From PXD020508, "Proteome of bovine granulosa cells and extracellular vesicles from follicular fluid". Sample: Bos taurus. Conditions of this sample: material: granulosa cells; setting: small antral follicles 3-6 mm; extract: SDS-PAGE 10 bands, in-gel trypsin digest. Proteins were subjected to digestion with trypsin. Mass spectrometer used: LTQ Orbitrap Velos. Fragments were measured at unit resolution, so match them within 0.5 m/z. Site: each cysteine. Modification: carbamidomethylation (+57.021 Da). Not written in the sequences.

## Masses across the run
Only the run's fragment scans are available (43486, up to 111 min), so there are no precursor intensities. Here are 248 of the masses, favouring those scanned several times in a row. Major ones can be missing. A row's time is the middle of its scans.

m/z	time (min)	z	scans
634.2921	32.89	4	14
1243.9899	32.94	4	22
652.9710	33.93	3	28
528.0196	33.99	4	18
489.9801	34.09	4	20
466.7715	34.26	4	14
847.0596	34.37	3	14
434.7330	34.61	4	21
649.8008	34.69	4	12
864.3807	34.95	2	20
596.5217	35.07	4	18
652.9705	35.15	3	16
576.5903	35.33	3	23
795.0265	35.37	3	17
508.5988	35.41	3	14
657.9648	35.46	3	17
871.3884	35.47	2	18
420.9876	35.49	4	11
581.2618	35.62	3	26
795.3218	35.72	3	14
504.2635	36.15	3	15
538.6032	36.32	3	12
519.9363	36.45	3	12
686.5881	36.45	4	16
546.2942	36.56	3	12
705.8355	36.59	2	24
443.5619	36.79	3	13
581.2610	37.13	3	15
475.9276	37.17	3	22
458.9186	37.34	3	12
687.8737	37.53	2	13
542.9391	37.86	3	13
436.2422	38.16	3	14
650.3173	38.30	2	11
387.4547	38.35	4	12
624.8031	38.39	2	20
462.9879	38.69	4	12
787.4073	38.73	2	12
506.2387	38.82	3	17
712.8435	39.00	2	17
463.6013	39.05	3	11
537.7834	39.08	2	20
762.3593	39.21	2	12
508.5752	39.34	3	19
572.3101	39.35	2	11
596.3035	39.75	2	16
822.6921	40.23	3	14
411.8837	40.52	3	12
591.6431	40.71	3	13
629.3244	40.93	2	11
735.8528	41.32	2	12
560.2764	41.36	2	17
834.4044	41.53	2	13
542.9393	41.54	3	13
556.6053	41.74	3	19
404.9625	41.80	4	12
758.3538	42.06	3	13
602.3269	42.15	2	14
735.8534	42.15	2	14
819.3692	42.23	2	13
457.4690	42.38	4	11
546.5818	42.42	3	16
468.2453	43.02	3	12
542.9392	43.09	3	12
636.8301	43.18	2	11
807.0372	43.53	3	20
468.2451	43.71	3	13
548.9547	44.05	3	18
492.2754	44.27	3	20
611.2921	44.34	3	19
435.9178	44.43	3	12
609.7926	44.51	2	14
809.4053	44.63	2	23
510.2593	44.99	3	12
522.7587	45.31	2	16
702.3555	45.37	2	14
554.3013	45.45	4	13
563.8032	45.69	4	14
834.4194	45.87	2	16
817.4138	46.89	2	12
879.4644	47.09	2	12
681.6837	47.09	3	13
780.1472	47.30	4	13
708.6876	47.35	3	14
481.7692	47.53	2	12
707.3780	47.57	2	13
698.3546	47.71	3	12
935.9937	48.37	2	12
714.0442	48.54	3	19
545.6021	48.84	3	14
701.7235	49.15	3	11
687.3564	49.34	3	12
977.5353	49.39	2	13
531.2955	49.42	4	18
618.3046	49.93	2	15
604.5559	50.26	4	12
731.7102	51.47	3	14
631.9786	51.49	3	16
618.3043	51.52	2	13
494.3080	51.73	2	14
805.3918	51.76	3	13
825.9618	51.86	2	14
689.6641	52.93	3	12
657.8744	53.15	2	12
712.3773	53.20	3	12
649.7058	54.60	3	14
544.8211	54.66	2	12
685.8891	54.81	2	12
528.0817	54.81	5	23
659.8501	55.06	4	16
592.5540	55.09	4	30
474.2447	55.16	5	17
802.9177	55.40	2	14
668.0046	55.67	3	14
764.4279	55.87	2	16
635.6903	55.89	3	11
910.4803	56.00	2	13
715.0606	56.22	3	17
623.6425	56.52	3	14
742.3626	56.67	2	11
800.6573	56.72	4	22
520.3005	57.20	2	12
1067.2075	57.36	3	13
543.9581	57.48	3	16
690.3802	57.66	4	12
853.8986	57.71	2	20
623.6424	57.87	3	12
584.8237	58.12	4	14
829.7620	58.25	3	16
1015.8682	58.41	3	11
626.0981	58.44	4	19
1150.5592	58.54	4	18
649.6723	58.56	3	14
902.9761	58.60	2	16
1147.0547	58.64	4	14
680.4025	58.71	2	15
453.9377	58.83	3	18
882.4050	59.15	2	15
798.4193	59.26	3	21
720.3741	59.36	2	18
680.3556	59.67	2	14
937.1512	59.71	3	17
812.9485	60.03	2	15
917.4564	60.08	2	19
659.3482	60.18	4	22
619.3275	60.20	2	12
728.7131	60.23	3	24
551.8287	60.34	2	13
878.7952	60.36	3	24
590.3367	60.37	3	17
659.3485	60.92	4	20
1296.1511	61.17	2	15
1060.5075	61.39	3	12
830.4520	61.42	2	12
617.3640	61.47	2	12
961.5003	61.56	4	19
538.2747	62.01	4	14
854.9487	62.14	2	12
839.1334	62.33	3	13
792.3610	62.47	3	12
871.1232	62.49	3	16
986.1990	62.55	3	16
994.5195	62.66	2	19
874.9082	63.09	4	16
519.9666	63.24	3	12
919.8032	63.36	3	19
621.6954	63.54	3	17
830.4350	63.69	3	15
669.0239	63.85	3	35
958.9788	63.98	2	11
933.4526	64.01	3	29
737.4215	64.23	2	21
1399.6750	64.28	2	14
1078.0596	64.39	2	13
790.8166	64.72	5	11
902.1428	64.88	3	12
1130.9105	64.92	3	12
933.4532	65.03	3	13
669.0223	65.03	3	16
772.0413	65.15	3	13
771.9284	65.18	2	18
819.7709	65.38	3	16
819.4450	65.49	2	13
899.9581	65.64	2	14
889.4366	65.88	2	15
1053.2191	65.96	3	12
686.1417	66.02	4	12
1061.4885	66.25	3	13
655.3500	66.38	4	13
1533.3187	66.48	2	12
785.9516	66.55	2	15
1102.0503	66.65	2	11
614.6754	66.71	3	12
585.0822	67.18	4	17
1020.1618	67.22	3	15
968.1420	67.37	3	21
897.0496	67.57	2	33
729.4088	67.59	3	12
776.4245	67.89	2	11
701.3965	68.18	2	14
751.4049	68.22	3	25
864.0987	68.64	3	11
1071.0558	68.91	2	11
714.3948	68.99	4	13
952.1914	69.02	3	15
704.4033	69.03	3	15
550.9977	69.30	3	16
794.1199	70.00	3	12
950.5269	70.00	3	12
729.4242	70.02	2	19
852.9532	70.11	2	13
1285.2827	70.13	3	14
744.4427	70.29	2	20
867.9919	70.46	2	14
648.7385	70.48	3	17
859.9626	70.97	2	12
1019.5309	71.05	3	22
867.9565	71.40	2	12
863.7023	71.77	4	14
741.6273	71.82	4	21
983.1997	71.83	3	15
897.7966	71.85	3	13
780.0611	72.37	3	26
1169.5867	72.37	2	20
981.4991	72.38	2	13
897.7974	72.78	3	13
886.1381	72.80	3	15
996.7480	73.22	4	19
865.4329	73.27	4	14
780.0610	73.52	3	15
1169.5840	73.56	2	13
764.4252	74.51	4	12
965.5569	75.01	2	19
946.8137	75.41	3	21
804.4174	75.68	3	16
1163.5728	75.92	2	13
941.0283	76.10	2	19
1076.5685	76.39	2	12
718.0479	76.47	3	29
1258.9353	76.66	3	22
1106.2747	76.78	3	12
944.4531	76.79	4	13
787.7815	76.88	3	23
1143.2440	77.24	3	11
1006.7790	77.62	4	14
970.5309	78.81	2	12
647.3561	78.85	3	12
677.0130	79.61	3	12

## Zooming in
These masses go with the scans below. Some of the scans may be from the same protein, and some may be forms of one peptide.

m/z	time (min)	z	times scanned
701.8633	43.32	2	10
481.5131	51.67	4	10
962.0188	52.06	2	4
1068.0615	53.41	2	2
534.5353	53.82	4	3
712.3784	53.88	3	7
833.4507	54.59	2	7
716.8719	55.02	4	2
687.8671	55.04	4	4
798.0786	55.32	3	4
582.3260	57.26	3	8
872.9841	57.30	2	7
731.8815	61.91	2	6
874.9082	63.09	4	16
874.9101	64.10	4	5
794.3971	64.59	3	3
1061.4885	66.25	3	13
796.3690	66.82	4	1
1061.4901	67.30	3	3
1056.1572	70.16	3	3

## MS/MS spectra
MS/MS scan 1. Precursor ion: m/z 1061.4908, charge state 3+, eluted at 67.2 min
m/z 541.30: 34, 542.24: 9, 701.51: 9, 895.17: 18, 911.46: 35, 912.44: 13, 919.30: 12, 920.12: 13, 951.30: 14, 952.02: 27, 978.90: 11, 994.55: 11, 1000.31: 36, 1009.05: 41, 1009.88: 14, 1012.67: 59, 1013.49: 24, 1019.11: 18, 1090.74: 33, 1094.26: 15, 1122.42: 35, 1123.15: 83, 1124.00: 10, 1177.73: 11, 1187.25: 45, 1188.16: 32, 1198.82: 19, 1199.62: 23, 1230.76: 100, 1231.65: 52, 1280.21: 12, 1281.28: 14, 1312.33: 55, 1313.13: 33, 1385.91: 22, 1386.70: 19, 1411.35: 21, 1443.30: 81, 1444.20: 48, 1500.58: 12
Fragment annotation: 541.30: y5 | 701.51: y6 +C | 911.46: y8 +PL | 895.17: y15++ | 951.30: y16++ +L | 1009.05: y17++ +D | 1094.26: y19++ +VA | 1122.42: y20++ +G | 1187.25: y21++ +E | 1230.76: y22++ +S | 1312.33: y23++ +Y | 1385.91: y24++ +M(+15.99) | 1443.30: y25++ +D | 1000.31: y26+++ +I | 994.55: b18++ | 912.44: y8 M+1
Shortlist:
#1 ALIDM(+15.99)YSEGVADLGEMIM(+31.99)HFPLCPPAEK (0.20)
#2 ALIDM(+15.99)YSEGVADLGEM(+31.99)IMHFPLCPPAEK (0.15)
#3 anything else (0.65)
Too few site-determining ions to place the modification firmly.

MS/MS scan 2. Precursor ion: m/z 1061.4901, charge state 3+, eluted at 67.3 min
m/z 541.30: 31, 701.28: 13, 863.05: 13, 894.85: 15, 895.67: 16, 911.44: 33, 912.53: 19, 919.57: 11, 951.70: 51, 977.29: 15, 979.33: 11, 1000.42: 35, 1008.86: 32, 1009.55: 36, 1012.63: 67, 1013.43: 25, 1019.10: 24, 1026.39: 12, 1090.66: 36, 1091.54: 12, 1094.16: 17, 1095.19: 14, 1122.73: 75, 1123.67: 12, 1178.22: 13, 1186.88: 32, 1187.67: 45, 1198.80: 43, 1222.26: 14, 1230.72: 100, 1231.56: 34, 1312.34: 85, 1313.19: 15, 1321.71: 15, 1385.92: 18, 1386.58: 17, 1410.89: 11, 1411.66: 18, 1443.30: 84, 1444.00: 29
Fragment annotation: 541.30: y5 | 701.28: y6 +C | 911.44: y8 +PL | 894.85: y15++ | 951.70: y16++ +L | 1008.86: y17++ +D | 1094.16: y19++ +VA | 1122.73: y20++ +G | 1186.88: y21++ +E | 1230.72: y22++ +S | 1312.34: y23++ +Y | 1385.92: y24++ +M(+15.99) | 1443.30: y25++ +D | 1000.42: y26+++ +I | 1321.71: b23++ | 1178.22: y21-H2O++ | 912.53: y8 M+1
Shortlist:
#1 ALIDM(+15.99)YSEGVADLGEMIM(+31.99)HFPLCPPAEK (0.45)
#2 ALIDM(+15.99)YSEGVADLGEM(+31.99)IMHFPLCPPAEK (0.40)
#3 anything else (0.15)
Too few site-determining ions to place the modification firmly.

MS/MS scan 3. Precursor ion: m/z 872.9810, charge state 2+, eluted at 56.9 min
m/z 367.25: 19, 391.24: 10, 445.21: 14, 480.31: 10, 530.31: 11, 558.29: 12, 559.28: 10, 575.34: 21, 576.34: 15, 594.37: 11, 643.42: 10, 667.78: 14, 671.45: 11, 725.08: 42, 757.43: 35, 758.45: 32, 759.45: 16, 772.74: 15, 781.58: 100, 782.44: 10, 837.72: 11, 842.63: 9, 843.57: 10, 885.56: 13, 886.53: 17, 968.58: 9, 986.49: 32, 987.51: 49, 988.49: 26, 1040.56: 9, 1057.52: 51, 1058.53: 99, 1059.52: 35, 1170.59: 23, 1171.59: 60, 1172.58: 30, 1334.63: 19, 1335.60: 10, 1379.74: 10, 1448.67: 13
Fragment annotation: 367.25: y3 +YGK | 480.31: y4 +L | 594.37: y5 +N | 757.43: y6 +Y | 885.56: y7 +K | 986.49: y8 +T | 1057.52: y9 +A | 1170.59: y10 +I | 837.72: y14++ | 575.34: b5 | 759.45: b7 +IA | 968.58: y8-H2O | 1040.56: y9-NH3 | 558.29: b5-NH3 | 671.45: b6-NH3 | 843.57: b8-NH3
Shortlist:
#1 AILNYIATKYNLYGK (0.99)

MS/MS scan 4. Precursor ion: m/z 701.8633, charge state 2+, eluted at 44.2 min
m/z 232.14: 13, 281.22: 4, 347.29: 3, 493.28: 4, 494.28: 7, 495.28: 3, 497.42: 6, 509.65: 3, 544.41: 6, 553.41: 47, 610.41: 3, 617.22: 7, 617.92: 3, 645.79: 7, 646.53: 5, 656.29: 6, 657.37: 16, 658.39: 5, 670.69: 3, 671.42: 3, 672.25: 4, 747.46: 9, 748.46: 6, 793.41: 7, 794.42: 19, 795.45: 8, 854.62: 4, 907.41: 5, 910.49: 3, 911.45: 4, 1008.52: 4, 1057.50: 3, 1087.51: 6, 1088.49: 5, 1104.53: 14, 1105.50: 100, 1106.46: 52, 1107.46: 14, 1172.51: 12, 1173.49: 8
Fragment annotation: 232.14: y2 +GR | 493.28: y4 +FN | 656.29: y5 +Y | 793.41: y6 +H | 1104.53: y9 +PTL | 497.42: b5 | 610.41: b6 +L | 747.46: b7 +H | 910.49: b8 +Y | 1057.50: b9 +F | 1087.51: y9-NH3 | 281.22: b3-H2O | 1088.49: y9-NH3 M+1
Shortlist:
#1 (+42.01)-AGKPTLHYFNGR (0.99)

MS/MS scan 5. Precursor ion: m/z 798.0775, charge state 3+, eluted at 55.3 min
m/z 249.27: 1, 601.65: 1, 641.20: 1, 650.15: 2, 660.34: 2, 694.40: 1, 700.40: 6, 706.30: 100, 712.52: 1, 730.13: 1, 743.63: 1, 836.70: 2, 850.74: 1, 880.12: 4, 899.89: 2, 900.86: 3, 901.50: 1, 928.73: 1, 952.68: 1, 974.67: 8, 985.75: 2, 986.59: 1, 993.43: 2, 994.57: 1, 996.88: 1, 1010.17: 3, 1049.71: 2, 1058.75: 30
Fragment annotation: 900.86: y16++ | 974.67: y17++ +F | 1010.17: y18++ +A | 1058.75: y19++ +P | 706.30: y19+++ | 700.40: b12++ | 1049.71: y19-H2O++
Shortlist:
#1 YLPAFENVLKSHGQDYLVGNK (0.90)

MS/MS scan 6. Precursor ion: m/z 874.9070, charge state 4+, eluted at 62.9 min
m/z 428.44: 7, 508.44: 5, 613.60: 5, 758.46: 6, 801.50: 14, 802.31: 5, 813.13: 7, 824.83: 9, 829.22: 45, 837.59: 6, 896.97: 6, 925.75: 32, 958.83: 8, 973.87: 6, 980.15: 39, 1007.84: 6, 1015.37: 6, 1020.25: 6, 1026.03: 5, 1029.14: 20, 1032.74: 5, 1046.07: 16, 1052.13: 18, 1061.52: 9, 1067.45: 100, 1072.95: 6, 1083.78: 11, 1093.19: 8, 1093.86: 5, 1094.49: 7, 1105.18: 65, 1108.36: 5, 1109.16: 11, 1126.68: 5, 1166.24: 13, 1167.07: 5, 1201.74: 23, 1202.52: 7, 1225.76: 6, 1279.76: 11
Fragment annotation: 758.46: y7 | 428.44: y8++ +P | 1015.37: y9 +C | 508.44: y9++ | 958.83: y16++ | 1052.13: y18++ +GE | 1108.36: y19++ +L | 1166.24: y20++ +D | 1201.74: y21++ +A | 801.50: y21+++ | 1279.76: y23++ +GV | 925.75: y25+++ +SE | 980.15: y26+++ +Y | 1029.14: y27+++ +M(+15.99) | 1105.18: y29+++ +ID | 1067.45: y28+++ or a10
Shortlist:
#1 ALIDM(+15.99)YSEGVADLGEMIM(+31.99)HFPLCPPAEKDAK (0.45)
#2 ALIDM(+15.99)YSEGVADLGEM(+31.99)IMHFPLCPPAEKDAK (0.40)
#3 anything else (0.15)
Too few site-determining ions to place the modification firmly.

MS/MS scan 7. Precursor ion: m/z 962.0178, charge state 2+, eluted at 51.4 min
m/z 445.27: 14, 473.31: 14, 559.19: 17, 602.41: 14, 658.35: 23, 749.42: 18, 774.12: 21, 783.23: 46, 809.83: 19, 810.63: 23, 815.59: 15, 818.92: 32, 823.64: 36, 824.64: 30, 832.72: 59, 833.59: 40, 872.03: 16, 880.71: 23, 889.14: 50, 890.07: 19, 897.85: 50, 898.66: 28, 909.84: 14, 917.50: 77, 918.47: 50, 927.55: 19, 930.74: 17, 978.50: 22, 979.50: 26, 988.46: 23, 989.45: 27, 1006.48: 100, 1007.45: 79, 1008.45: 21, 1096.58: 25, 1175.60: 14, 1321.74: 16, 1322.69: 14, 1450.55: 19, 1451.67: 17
Fragment annotation: 473.31: y4 | 602.41: y5 +E | 749.42: y6 +F | 917.50: y8 +PA | 897.85: y15++ | 1006.48: b8 | 1321.74: b11 +PAF | 1450.55: b12 +E | 889.14: b15++ +NVL | 1175.60: y10-H2O | 988.46: b8-H2O | 989.45: b8-NH3 | 978.50: a8 | 783.23: y13++ or b13++ | 918.47: y8 M+1 | 1007.45: b8 M+1 | 1322.69: b11 M+1 | 1451.67: b12 M+1
Shortlist:
#1 EKTTNRYLPAFENVLK (0.99)

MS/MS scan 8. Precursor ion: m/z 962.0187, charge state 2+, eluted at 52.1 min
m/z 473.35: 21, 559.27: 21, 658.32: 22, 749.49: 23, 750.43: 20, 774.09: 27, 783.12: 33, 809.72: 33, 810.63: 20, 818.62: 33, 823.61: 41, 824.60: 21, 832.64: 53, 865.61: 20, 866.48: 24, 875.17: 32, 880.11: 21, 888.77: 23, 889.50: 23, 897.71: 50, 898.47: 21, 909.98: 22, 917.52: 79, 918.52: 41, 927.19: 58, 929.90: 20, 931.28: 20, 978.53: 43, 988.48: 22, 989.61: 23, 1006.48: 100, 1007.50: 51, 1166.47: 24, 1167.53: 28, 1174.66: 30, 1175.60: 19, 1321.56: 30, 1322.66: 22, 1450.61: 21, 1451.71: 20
Same precursor as scan 7. Recurring here: scan 7's b8, b11, b12, y4, y6, y8 and y15++.
Fragment annotation: 473.35: y4 | 749.49: y6 +FE | 917.52: y8 +PA | 897.71: y15++ | 1006.48: b8 | 1174.66: b10 +PA | 1321.56: b11 +F | 1450.61: b12 +E | 832.64: b14++ +NV | 988.48: b8-H2O | 989.61: b8-NH3 | 865.61: a7 | 774.09: y13-H2O++ or b13-H2O++ | 783.12: y13++ or b13++ | 918.52: y8 M+1 | 1007.50: b8 M+1 | 1175.60: b10 M+1 | 1322.66: b11 M+1 | 1451.71: b12 M+1
Shortlist:
#1 EKTTNRYLPAFENVLK (0.99)

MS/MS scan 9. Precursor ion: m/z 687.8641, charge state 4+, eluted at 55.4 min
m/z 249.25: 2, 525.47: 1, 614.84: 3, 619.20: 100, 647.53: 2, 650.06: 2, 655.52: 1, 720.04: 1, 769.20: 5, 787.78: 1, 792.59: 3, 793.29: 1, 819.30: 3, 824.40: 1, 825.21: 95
Fragment annotation: 792.59: y21+++ | 825.21: y22+++ +P
Shortlist:
#1 YLPAFENVLKSHGQDYLVGNKLSR (0.90)

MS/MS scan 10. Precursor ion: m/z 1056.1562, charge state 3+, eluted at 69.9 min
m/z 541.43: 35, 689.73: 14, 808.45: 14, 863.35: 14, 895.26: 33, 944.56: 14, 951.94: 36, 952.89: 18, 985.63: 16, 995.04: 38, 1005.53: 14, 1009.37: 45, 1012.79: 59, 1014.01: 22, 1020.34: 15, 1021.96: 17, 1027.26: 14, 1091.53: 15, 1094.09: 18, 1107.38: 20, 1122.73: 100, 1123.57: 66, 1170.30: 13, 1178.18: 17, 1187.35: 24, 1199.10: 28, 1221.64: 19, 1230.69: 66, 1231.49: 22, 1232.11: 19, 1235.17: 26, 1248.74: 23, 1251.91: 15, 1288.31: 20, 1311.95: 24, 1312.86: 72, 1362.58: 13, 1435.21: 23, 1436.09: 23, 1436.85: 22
Fragment annotation: 541.43: y5 | 895.26: y15++ | 951.94: y16++ +L | 1009.37: y17++ +D | 1094.09: y19++ +VA | 1122.73: y20++ +G | 1187.35: y21++ +E | 1230.69: y22++ +S | 1435.21: y25++ +DMY | 995.04: y26+++ +I | 1362.58: b24++ | 1178.18: y21-H2O++ | 1221.64: y22-H2O++
Shortlist:
#1 ALIDMYSEGVADLGEM(+15.99)IM(+15.99)HFPLCPPAEK (0.90)

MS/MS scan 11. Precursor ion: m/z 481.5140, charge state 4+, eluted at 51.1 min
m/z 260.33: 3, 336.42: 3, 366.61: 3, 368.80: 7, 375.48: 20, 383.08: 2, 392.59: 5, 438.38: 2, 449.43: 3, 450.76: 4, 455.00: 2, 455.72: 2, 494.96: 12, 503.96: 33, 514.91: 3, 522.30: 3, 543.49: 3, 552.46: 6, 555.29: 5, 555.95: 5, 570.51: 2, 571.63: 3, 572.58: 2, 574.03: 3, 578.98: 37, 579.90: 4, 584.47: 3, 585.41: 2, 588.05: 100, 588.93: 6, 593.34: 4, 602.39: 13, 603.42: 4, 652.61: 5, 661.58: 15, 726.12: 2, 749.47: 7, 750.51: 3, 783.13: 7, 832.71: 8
Fragment annotation: 260.33: y2 +LK | 602.39: y5 +ENV | 749.47: y6 +F | 375.48: y6++ | 503.96: b8++ | 552.46: b9++ +P | 588.05: b10++ +A | 661.58: b11++ +F | 726.12: b12++ +E | 584.47: y5-H2O | 494.96: b8-H2O++ | 578.98: b10-H2O++ | 603.42: y5 M+1 | 750.51: y6 M+1
Shortlist:
#1 EKTTNRYLPAFENVLK (0.99)

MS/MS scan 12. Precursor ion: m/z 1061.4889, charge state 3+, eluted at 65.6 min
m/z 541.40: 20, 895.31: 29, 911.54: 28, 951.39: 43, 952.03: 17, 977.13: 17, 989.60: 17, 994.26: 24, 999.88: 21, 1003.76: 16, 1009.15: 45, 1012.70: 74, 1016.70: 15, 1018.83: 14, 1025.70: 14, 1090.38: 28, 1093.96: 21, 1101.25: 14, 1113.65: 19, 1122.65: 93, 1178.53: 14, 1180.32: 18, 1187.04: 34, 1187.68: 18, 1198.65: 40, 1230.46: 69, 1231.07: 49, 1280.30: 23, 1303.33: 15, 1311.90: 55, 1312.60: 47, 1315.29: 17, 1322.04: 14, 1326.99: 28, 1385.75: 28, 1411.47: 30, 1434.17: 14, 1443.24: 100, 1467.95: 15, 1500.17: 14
Fragment annotation: 541.40: y5 | 911.54: y8 +PLC | 895.31: y15++ | 951.39: y16++ +L | 1009.15: y17++ +D | 1093.96: y19++ +VA | 1122.65: y20++ +G | 1187.04: y21++ +E | 1230.46: y22++ +S | 1311.90: y23++ +Y | 1385.75: y24++ +M(+15.99) | 1443.24: y25++ +D | 1500.17: y26++ +I | 1322.04: b23++ | 1113.65: y20-H2O++ | 1303.33: y23-H2O++ | 1434.17: y25-H2O++
Shortlist:
#1 ALIDM(+15.99)YSEGVADLGEM(+31.99)IMHFPLCPPAEK (0.45)
#2 ALIDM(+15.99)YSEGVADLGEMIM(+31.99)HFPLCPPAEK (0.40)
#3 anything else (0.15)
Too few site-determining ions to place the modification firmly.

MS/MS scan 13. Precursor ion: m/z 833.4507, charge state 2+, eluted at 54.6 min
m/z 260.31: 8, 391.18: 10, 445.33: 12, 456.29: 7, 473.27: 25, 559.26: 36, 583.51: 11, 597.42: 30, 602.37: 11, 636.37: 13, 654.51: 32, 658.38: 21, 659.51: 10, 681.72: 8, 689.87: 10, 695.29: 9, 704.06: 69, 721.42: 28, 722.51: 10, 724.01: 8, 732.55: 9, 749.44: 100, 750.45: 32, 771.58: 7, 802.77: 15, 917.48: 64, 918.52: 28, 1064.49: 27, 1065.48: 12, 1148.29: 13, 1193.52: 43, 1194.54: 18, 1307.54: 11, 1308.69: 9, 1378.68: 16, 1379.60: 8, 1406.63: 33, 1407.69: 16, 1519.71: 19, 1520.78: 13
Against scan 7, this peptide measures about 257.13 Da lighter. Recurring here: that scan's y5 and y8. Moved by the same mass: scan 7's b11 to 1064.49 (b9 here).
Fragment annotation: 260.31: y2 +LK | 602.37: y5 +ENV | 917.48: y8 +PAF | 636.37: b5 | 1064.49: b9 | 1307.54: b11 +EN | 654.51: b11++ | 1406.63: b12 +V | 704.06: b12++ | 1519.71: b13 +L | 445.33: a4 | 721.42: a6 | 1378.68: a12 | 473.27: y4 or b4 | 597.42: y10++ or b10++ | 732.55: y12++ or b6-NH3 | 749.44: y6 or b6 | 1193.52: y10 or b10 | 918.52: y8 M+1 | 1065.48: b9 M+1 | 1308.69: b11 M+1 | 1407.69: b12 M+1 | 1520.78: b13 M+1
Shortlist:
#1 TTNRYLPAFENVLK (0.99)

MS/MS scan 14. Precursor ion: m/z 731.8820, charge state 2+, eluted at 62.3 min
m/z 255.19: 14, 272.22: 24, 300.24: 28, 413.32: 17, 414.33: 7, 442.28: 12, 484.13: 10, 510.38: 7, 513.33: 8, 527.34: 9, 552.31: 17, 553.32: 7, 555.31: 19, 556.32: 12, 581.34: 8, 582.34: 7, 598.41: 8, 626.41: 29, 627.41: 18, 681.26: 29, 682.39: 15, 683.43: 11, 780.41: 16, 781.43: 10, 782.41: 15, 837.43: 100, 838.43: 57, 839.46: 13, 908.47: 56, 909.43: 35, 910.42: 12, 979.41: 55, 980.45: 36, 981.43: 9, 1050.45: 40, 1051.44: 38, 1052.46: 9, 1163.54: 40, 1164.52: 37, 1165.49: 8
Fragment annotation: 552.31: y4 | 681.26: y5 +E | 780.41: y6 +V | 837.43: y7 +G | 908.47: y8 +A | 979.41: y9 +A | 1050.45: y10 +A | 1163.54: y11 +L | 300.24: b2 +WL | 413.32: b3 +L | 555.31: b5 +AA | 626.41: b6 +A | 683.43: b7 +G | 782.41: b8 +V | 272.22: a2 | 527.34: a5 | 598.41: a6 | 553.32: y4 M+1 | 682.39: y5 M+1 | 781.43: y6 M+1 | 838.43: y7 M+1 | 909.43: y8 M+1 | 980.45: y9 M+1 | 1164.52: y11 M+1
Shortlist:
#1 WLLAAAGVEFEEK (0.99)

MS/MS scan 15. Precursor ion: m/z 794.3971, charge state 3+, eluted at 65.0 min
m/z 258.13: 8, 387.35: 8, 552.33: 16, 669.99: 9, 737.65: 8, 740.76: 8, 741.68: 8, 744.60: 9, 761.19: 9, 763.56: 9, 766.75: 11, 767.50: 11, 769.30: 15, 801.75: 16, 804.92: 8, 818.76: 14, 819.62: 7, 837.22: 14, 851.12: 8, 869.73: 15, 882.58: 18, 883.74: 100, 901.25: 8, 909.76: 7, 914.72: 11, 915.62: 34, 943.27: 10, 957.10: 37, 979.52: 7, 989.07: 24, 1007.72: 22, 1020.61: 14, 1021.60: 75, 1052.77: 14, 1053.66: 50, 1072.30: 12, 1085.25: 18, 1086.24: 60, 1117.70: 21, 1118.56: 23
Compared with scan 14, this peptide measures about 918.42 Da heavier. Recurring here: that scan's y4, y7 and y9.
Fragment annotation: 552.33: y4 | 837.22: y7 +GVE | 979.52: y9 +AA | 737.65: b12++ | 801.75: b14++ +AG | 851.12: b15++ +V | 915.62: b16++ +E | 989.07: b17++ +F | 1053.66: b18++ +E | 258.13: y2-H2O | 387.35: y3-H2O | 901.25: b7-H2O
Shortlist:
#1 GRM(+15.99)ECIRWLLAAAGVEFEEK (0.98)

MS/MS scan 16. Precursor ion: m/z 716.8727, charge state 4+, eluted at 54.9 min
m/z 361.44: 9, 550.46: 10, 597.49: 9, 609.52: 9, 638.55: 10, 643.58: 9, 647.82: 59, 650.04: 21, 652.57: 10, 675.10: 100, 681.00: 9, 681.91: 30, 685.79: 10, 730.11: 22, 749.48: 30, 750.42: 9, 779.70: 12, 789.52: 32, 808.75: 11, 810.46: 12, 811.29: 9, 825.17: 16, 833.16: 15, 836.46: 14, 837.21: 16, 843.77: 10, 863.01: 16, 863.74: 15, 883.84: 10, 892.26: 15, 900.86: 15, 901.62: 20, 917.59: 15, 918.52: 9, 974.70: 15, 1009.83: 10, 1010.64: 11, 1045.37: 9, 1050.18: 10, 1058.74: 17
Fragment annotation: 609.52: y11++ | 730.11: y13++ +LK | 779.70: y14++ +V | 836.46: y15++ +N | 974.70: y17++ +FE | 1058.74: y19++ +PA | 749.48: b6 | 917.59: b8 +PA | 597.49: b10++ +FE | 750.42: b6 M+1 | 918.52: b8 M+1
Shortlist:
#1 TTNRYLPAFENVLKSHGQDYLVGNK (0.90)

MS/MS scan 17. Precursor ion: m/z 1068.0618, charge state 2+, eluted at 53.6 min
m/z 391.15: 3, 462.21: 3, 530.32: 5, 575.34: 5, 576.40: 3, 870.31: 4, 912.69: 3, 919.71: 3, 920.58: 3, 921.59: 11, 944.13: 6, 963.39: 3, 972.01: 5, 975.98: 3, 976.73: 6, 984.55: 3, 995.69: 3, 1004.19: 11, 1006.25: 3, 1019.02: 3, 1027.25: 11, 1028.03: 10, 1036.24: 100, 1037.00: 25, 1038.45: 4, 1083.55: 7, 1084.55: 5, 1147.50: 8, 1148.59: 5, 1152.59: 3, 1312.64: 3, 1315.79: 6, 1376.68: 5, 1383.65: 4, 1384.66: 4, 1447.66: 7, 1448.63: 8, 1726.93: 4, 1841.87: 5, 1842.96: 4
Relative to scan 3, the neutral mass is about 390.16 Da heavier. Shared peaks include scan 3's b5. Moved by the same mass: scan 3's y4 to 870.31 (y7 here), y5 to 984.55 (y8 here), y6 to 1147.50 (y9 here), y8 to 1376.68 (y11 here), y9 to 1447.66 (y12 here).
Fragment annotation: 870.31: y7 | 984.55: y8 +N | 1147.50: y9 +Y | 1376.68: y11 +TK | 1447.66: y12 +A | 975.98: y16++ | 575.34: b5 | 1726.93: b15 | 1841.87: b16 +D | 921.59: b16++ | 391.15: y3-H2O | 1148.59: y9 M+1 | 1448.63: y12 M+1 | 1842.96: b16 M+1
Shortlist:
#1 AILNYIATKYNLYGKDM(+15.99)K (0.99)

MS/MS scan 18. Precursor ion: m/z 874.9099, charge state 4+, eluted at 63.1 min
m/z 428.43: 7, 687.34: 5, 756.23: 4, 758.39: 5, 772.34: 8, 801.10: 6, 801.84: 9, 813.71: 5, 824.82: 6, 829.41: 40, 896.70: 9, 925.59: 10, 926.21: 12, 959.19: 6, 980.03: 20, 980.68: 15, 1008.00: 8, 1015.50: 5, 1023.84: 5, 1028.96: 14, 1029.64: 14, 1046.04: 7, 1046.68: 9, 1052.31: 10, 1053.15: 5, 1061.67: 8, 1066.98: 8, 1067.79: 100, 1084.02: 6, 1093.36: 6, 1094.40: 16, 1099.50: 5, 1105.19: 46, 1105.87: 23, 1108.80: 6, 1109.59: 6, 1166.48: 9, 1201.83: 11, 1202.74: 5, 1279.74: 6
Fragment annotation: 758.39: y7 | 428.43: y8++ +P | 1015.50: y9 +C | 959.19: y16++ | 1052.31: y18++ +GE | 1108.80: y19++ +L | 1201.83: y21++ +AD | 1279.74: y23++ +GV | 896.70: y24+++ +E | 925.59: y25+++ +S | 980.03: y26+++ +Y | 1028.96: y27+++ +M(+15.99) | 1105.19: y29+++ +ID | 1166.48: b11
Shortlist:
#1 ALIDM(+15.99)YSEGVADLGEM(+31.99)IMHFPLCPPAEKDAK (0.40)
#2 ALIDM(+15.99)YSEGVADLGEMIM(+31.99)HFPLCPPAEKDAK (0.40)
#3 anything else (0.20)
Too few site-determining ions to place the modification firmly.

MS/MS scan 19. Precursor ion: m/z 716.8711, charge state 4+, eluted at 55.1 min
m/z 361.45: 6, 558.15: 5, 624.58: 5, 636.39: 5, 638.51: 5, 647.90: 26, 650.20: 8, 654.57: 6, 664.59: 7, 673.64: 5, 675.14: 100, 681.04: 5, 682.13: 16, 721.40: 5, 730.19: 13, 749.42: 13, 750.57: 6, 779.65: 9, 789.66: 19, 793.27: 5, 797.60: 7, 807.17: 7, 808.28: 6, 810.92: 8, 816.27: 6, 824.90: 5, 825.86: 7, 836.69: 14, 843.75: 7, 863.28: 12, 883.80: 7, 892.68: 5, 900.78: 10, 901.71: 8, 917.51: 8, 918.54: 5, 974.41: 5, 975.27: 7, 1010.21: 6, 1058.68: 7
Same precursor as scan 16 and at about the same time. Recurring here: scan 16's b6, b8, y13++, y14++, y15++ and y19++.
Fragment annotation: 730.19: y13++ | 779.65: y14++ +V | 836.69: y15++ +N | 1010.21: y18++ +AFE | 1058.68: y19++ +P | 636.39: b5 | 749.42: b6 +L | 917.51: b8 +PA | 675.14: y6-H2O | 900.78: y16++ or b24-H2O+++ | 750.57: b6 M+1
Shortlist:
#1 TTNRYLPAFENVLKSHGQDYLVGNK (0.99)

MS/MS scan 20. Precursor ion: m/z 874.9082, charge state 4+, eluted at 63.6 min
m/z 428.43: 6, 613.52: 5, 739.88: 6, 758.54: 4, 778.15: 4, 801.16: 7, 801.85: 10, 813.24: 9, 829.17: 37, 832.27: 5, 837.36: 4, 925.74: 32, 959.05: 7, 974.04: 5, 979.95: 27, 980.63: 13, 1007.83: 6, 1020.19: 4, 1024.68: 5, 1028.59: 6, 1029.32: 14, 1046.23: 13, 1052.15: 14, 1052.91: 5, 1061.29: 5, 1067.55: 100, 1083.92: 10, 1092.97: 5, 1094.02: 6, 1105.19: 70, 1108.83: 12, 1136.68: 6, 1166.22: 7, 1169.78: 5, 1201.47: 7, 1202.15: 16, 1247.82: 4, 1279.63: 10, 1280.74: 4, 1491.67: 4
Fragment annotation: 758.54: y7 | 428.43: y8++ +P | 613.52: y11++ +PLC | 959.05: y16++ | 1052.15: y18++ +GE | 1108.83: y19++ +L | 1166.22: y20++ +D | 1201.47: y21++ +A | 801.85: y21+++ | 1279.63: y23++ +GV | 925.74: y25+++ +SE | 979.95: y26+++ +Y | 1105.19: y29+++ +IDM(+15.99) | 1491.67: y13-H2O | 1067.55: y28+++ or a10
Shortlist:
#1 ALIDM(+15.99)YSEGVADLGEMIM(+31.99)HFPLCPPAEKDAK (0.45)
#2 ALIDM(+15.99)YSEGVADLGEM(+31.99)IMHFPLCPPAEKDAK (0.45)
#3 anything else (0.10)
Too few site-determining ions to place the modification firmly.

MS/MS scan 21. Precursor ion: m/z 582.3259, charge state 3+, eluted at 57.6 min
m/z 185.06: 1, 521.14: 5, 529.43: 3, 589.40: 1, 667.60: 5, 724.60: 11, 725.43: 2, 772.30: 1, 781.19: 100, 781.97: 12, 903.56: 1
Fragment annotation: 529.43: y9++ | 667.60: y11++ +YI | 724.60: y12++ +N | 781.19: y13++ +L | 521.14: y13+++ | 185.06: b2 +AI
Shortlist:
#1 AILNYIATKYNLYGK (0.90)

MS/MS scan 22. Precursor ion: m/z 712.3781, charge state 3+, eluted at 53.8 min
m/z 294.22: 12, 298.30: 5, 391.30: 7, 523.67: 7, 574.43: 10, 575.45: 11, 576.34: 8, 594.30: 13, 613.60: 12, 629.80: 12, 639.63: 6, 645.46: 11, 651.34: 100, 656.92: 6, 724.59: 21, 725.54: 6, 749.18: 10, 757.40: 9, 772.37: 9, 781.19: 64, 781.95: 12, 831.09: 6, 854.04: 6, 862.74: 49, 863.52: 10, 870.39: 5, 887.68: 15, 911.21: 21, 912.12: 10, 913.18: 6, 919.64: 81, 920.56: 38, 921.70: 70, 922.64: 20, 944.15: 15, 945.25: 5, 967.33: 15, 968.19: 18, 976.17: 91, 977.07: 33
The same neutral mass as scan 17, in a different charge state and at about the same time. The peaks in common include that scan's b5, b16++, y7 and y16++.
Fragment annotation: 294.22: y2 +M(+15.99)K | 594.30: y5 +GKD | 757.40: y6 +Y | 870.39: y7 +L | 574.43: y9++ +YN | 724.59: y12++ +ATK | 781.19: y13++ +I | 862.74: y14++ +Y | 919.64: y15++ +N | 613.60: y15+++ | 976.17: y16++ +L | 651.34: y16+++ | 298.30: b3 +AIL | 575.45: b5 +NY | 921.70: b16++ | 391.30: y3-H2O
Shortlist:
#1 AILNYIATKYNLYGKDM(+15.99)K (0.99)

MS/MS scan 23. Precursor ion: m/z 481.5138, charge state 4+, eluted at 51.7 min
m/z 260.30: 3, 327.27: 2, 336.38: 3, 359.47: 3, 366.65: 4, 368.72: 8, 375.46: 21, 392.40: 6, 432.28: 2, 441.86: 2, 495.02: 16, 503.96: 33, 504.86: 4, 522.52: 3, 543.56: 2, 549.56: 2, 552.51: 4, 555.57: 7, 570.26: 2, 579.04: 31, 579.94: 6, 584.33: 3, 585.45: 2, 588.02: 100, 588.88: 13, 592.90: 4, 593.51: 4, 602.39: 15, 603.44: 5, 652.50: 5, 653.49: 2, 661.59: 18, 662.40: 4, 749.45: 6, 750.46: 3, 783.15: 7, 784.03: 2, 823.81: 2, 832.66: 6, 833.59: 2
The same precursor as scan 11. Recurring here: that scan's b8++, b9++, b10++, b11++, y2, y5, y6 and y6++.
Fragment annotation: 260.30: y2 +LK | 602.39: y5 +ENV | 749.45: y6 +F | 375.46: y6++ | 503.96: b8++ | 552.51: b9++ +P | 588.02: b10++ +A | 661.59: b11++ +F | 832.66: b14++ +ENV | 584.33: y5-H2O | 495.02: b8-H2O++ | 579.04: b10-H2O++ | 603.44: y5 M+1 | 750.46: y6 M+1
Shortlist:
#1 EKTTNRYLPAFENVLK (0.99)

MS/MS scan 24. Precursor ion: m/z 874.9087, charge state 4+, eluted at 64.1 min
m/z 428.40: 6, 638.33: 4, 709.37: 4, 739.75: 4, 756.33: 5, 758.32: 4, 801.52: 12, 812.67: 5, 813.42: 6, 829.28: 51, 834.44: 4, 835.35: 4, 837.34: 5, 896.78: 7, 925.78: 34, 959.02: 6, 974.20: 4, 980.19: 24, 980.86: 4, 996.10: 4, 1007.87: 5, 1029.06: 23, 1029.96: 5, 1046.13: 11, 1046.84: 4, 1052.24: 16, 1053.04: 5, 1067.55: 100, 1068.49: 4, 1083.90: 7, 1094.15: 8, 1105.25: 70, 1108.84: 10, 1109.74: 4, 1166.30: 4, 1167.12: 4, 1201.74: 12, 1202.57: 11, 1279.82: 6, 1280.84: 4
Fragment annotation: 758.32: y7 | 428.40: y8++ +P | 959.02: y16++ | 1052.24: y18++ +GE | 1108.84: y19++ +L | 1201.74: y21++ +AD | 801.52: y21+++ | 1279.82: y23++ +GV | 925.78: y25+++ +SE | 980.19: y26+++ +Y | 1029.06: y27+++ +M(+15.99) | 1105.25: y29+++ +ID | 1067.55: y28+++ or a10
Shortlist:
#1 ALIDM(+15.99)YSEGVADLGEM(+31.99)IMHFPLCPPAEKDAK (0.45)
#2 ALIDM(+15.99)YSEGVADLGEMIM(+31.99)HFPLCPPAEKDAK (0.35)
#3 anything else (0.20)
Too few site-determining ions to place the modification firmly.

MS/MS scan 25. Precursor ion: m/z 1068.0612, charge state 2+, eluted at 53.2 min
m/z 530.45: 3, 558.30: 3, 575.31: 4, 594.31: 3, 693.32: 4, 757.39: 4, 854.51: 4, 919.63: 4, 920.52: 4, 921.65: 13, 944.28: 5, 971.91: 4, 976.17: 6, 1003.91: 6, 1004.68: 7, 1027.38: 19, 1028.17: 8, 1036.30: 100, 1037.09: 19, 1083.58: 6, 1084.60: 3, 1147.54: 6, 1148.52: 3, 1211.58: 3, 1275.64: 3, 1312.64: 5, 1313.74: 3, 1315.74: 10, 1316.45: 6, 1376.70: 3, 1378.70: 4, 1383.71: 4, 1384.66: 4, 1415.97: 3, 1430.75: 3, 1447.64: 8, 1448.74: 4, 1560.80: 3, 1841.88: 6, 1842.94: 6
Same precursor as scan 17 and at about the same time. Recurring here: that scan's b5, b16, b16++, y9, y11, y12 and y16++.
Fragment annotation: 594.31: y5 | 757.39: y6 +Y | 1147.54: y9 +YNL | 1275.64: y10 +K | 1376.70: y11 +T | 1447.64: y12 +A | 1560.80: y13 +I | 919.63: y15++ +NY | 976.17: y16++ +L | 575.31: b5 | 1378.70: b12 | 1841.88: b16 | 921.65: b16++ | 1430.75: y12-NH3 | 558.30: b5-NH3 | 1148.52: y9 M+1 | 1448.74: y12 M+1 | 1842.94: b16 M+1
Shortlist:
#1 AILNYIATKYNLYGKDM(+15.99)K (0.99)

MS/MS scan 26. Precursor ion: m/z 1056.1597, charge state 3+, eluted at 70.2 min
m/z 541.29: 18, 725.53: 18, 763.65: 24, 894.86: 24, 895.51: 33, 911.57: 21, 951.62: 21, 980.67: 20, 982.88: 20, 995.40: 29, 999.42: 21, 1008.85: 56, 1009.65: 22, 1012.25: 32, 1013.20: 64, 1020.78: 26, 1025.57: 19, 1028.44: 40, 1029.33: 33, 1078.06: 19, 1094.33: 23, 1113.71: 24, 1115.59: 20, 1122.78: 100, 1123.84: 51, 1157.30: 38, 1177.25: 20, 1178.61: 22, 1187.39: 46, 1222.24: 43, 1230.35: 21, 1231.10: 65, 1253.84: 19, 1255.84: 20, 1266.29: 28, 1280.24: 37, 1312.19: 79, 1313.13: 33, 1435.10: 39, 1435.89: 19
Same precursor as scan 10 and at about the same time. The peaks in common include scan 10's y5, y15++, y16++, y19++, y20++, y21++ and y25++.
Fragment annotation: 541.29: y5 | 911.57: y8 +PLC | 894.86: y15++ | 951.62: y16++ +L | 1008.85: y17++ +D | 1094.33: y19++ +VA | 1122.78: y20++ +G | 1187.39: y21++ +E | 1312.19: y23++ +YS | 1435.10: y25++ +DM | 980.67: b9 | 1177.25: b21++ | 1113.71: y20-H2O++
Shortlist:
#1 ALIDMYSEGVADLGEM(+15.99)IM(+15.99)HFPLCPPAEK (0.90)

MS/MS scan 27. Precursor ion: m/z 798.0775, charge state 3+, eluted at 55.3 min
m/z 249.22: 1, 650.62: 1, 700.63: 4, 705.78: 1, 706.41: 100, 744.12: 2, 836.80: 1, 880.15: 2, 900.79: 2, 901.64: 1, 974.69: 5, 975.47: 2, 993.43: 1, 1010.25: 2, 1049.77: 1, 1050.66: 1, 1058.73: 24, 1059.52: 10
The same precursor as scan 5 and at about the same time. The peaks in common include that scan's b12++, y17++, y18++, y19++ and y19+++.
Fragment annotation: 974.69: y17++ | 1010.25: y18++ +A | 1058.73: y19++ +P | 706.41: y19+++ | 744.12: y20+++ +L | 700.63: b12++
Shortlist:
#1 YLPAFENVLKSHGQDYLVGNK (0.90)

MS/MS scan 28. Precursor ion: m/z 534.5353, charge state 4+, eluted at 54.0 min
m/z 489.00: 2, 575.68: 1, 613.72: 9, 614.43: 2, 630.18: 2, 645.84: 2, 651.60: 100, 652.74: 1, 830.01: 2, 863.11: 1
Fragment annotation: 613.72: y15+++
Shortlist:
#1 AILNYIATKYNLYGKDM(+15.99)K (0.60)
#2 anything else (0.40)

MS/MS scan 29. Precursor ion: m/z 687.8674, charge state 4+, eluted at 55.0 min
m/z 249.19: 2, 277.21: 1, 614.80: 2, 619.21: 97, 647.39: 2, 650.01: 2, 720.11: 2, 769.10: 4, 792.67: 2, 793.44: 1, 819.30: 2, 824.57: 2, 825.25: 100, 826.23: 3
Fragment annotation: 769.10: y20+++ | 825.25: y22+++ +PA
Shortlist:
#1 YLPAFENVLKSHGQDYLVGNKLSR (0.60)
#2 anything else (0.40)

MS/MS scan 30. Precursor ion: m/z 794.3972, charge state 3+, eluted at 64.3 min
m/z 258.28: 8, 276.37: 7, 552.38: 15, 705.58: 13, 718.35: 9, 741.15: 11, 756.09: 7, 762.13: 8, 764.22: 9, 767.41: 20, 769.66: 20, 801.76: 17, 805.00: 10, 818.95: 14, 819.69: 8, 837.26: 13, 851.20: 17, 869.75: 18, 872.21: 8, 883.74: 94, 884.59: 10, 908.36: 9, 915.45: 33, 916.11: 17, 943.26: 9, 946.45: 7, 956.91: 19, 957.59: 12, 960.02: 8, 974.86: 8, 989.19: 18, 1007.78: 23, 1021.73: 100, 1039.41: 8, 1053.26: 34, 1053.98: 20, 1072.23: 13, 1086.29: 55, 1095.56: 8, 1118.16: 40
The same precursor as scan 15. Recurring here: scan 15's b15++, b16++, b17++, b18++, y4 and y7.
Fragment annotation: 276.37: y2 +EK | 552.38: y4 +FE | 837.26: y7 +GVE | 908.36: y8 +A | 946.45: y16++ | 851.20: b15++ | 915.45: b16++ +E | 989.19: b17++ +F | 1053.26: b18++ +E | 1118.16: b19++ +E | 801.76: b14++ or y14-NH3++
Shortlist:
#1 GRM(+15.99)ECIRWLLAAAGVEFEEK (0.90)

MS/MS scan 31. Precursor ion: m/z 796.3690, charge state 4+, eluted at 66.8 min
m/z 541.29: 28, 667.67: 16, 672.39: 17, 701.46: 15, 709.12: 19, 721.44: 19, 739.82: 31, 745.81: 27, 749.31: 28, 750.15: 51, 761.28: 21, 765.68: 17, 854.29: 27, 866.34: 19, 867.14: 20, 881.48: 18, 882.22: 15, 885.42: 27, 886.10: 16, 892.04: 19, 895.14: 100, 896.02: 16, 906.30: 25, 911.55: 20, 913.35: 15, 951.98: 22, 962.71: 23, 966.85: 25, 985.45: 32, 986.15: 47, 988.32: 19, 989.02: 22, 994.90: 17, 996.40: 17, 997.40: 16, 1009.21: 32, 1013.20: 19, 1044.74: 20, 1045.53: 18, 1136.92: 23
Fragment annotation: 541.29: y5 | 701.46: y6 +C | 911.55: y8 +PL | 866.34: y14++ | 895.14: y15++ +G | 1009.21: y17++ +DL | 1044.74: y18++ +A | 962.71: y25+++ | 996.40: b9 | 985.45: b18-H2O++
Shortlist:
#1 ALIDM(+15.99)YSEGVADLGEMIM(+31.99)HFPLCPPAEK (0.20)
#2 ALIDM(+15.99)YSEGVADLGEM(+31.99)IMHFPLCPPAEK (0.20)
#3 anything else (0.60)
Too few site-determining ions to place the modification firmly.

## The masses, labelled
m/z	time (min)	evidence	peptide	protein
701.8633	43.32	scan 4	(+42.01)-AGKPTLHYFNGR	GSTA1
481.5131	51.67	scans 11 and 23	EKTTNRYLPAFENVLK	GSTA1
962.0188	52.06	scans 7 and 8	EKTTNRYLPAFENVLK	GSTA1
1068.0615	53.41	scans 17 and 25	AILNYIATKYNLYGKDM(+15.99)K	GSTA1 (or a close relative)
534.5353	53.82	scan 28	AILNYIATKYNLYGKDM(+15.99)K (uncertain)	GSTA1 (or a close relative), if the peptide is right
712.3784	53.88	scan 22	AILNYIATKYNLYGKDM(+15.99)K	GSTA1 (or a close relative)
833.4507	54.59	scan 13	TTNRYLPAFENVLK	GSTA1
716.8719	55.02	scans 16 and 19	TTNRYLPAFENVLKSHGQDYLVGNK	GSTA1
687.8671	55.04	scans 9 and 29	YLPAFENVLKSHGQDYLVGNKLSR	GSTA1
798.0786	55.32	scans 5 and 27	YLPAFENVLKSHGQDYLVGNK	GSTA1
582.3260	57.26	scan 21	AILNYIATKYNLYGK	GSTA1 (or a close relative)
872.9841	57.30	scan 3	AILNYIATKYNLYGK	GSTA1 (or a close relative)
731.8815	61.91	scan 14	WLLAAAGVEFEEK	GSTA1 (or a close relative)
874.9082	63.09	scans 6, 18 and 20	ALIDM(+15.99)YSEGVADLGEMIM(+31.99)HFPLCPPAEKDAK (site uncertain)	GSTA1
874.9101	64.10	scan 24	ALIDM(+15.99)YSEGVADLGEM(+31.99)IMHFPLCPPAEKDAK (site uncertain)	GSTA1
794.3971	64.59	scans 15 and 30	GRM(+15.99)ECIRWLLAAAGVEFEEK	GSTA1 (or a close relative)
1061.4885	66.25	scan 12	ALIDM(+15.99)YSEGVADLGEM(+31.99)IMHFPLCPPAEK (site uncertain)	GSTA1
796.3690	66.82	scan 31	ALIDM(+15.99)YSEGVADLGEMIM(+31.99)HFPLCPPAEK (only a guess)	GSTA1, if the peptide is right
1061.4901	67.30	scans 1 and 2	ALIDM(+15.99)YSEGVADLGEMIM(+31.99)HFPLCPPAEK (site uncertain)	GSTA1
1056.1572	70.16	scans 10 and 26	ALIDMYSEGVADLGEM(+15.99)IM(+15.99)HFPLCPPAEK	GSTA1

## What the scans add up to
- Scans 2, 3, 4, 5, 6, 7, 8, 9, 10, 11, 12, 13, 14, 15, 16, 17, 19, 20, 21, 22, 23, 24, 25, 26, 27 and 30: 12 peptides of Glutathione S-transferase A1 (GSTA1, Q28035). These scans cover residues 2-33, 70-87, 90-120 and 126-155 of its 222 residues. 4 of the peptides could also come from a close relative. Scans 1, 18, 28, 29 and 31 may belong here too.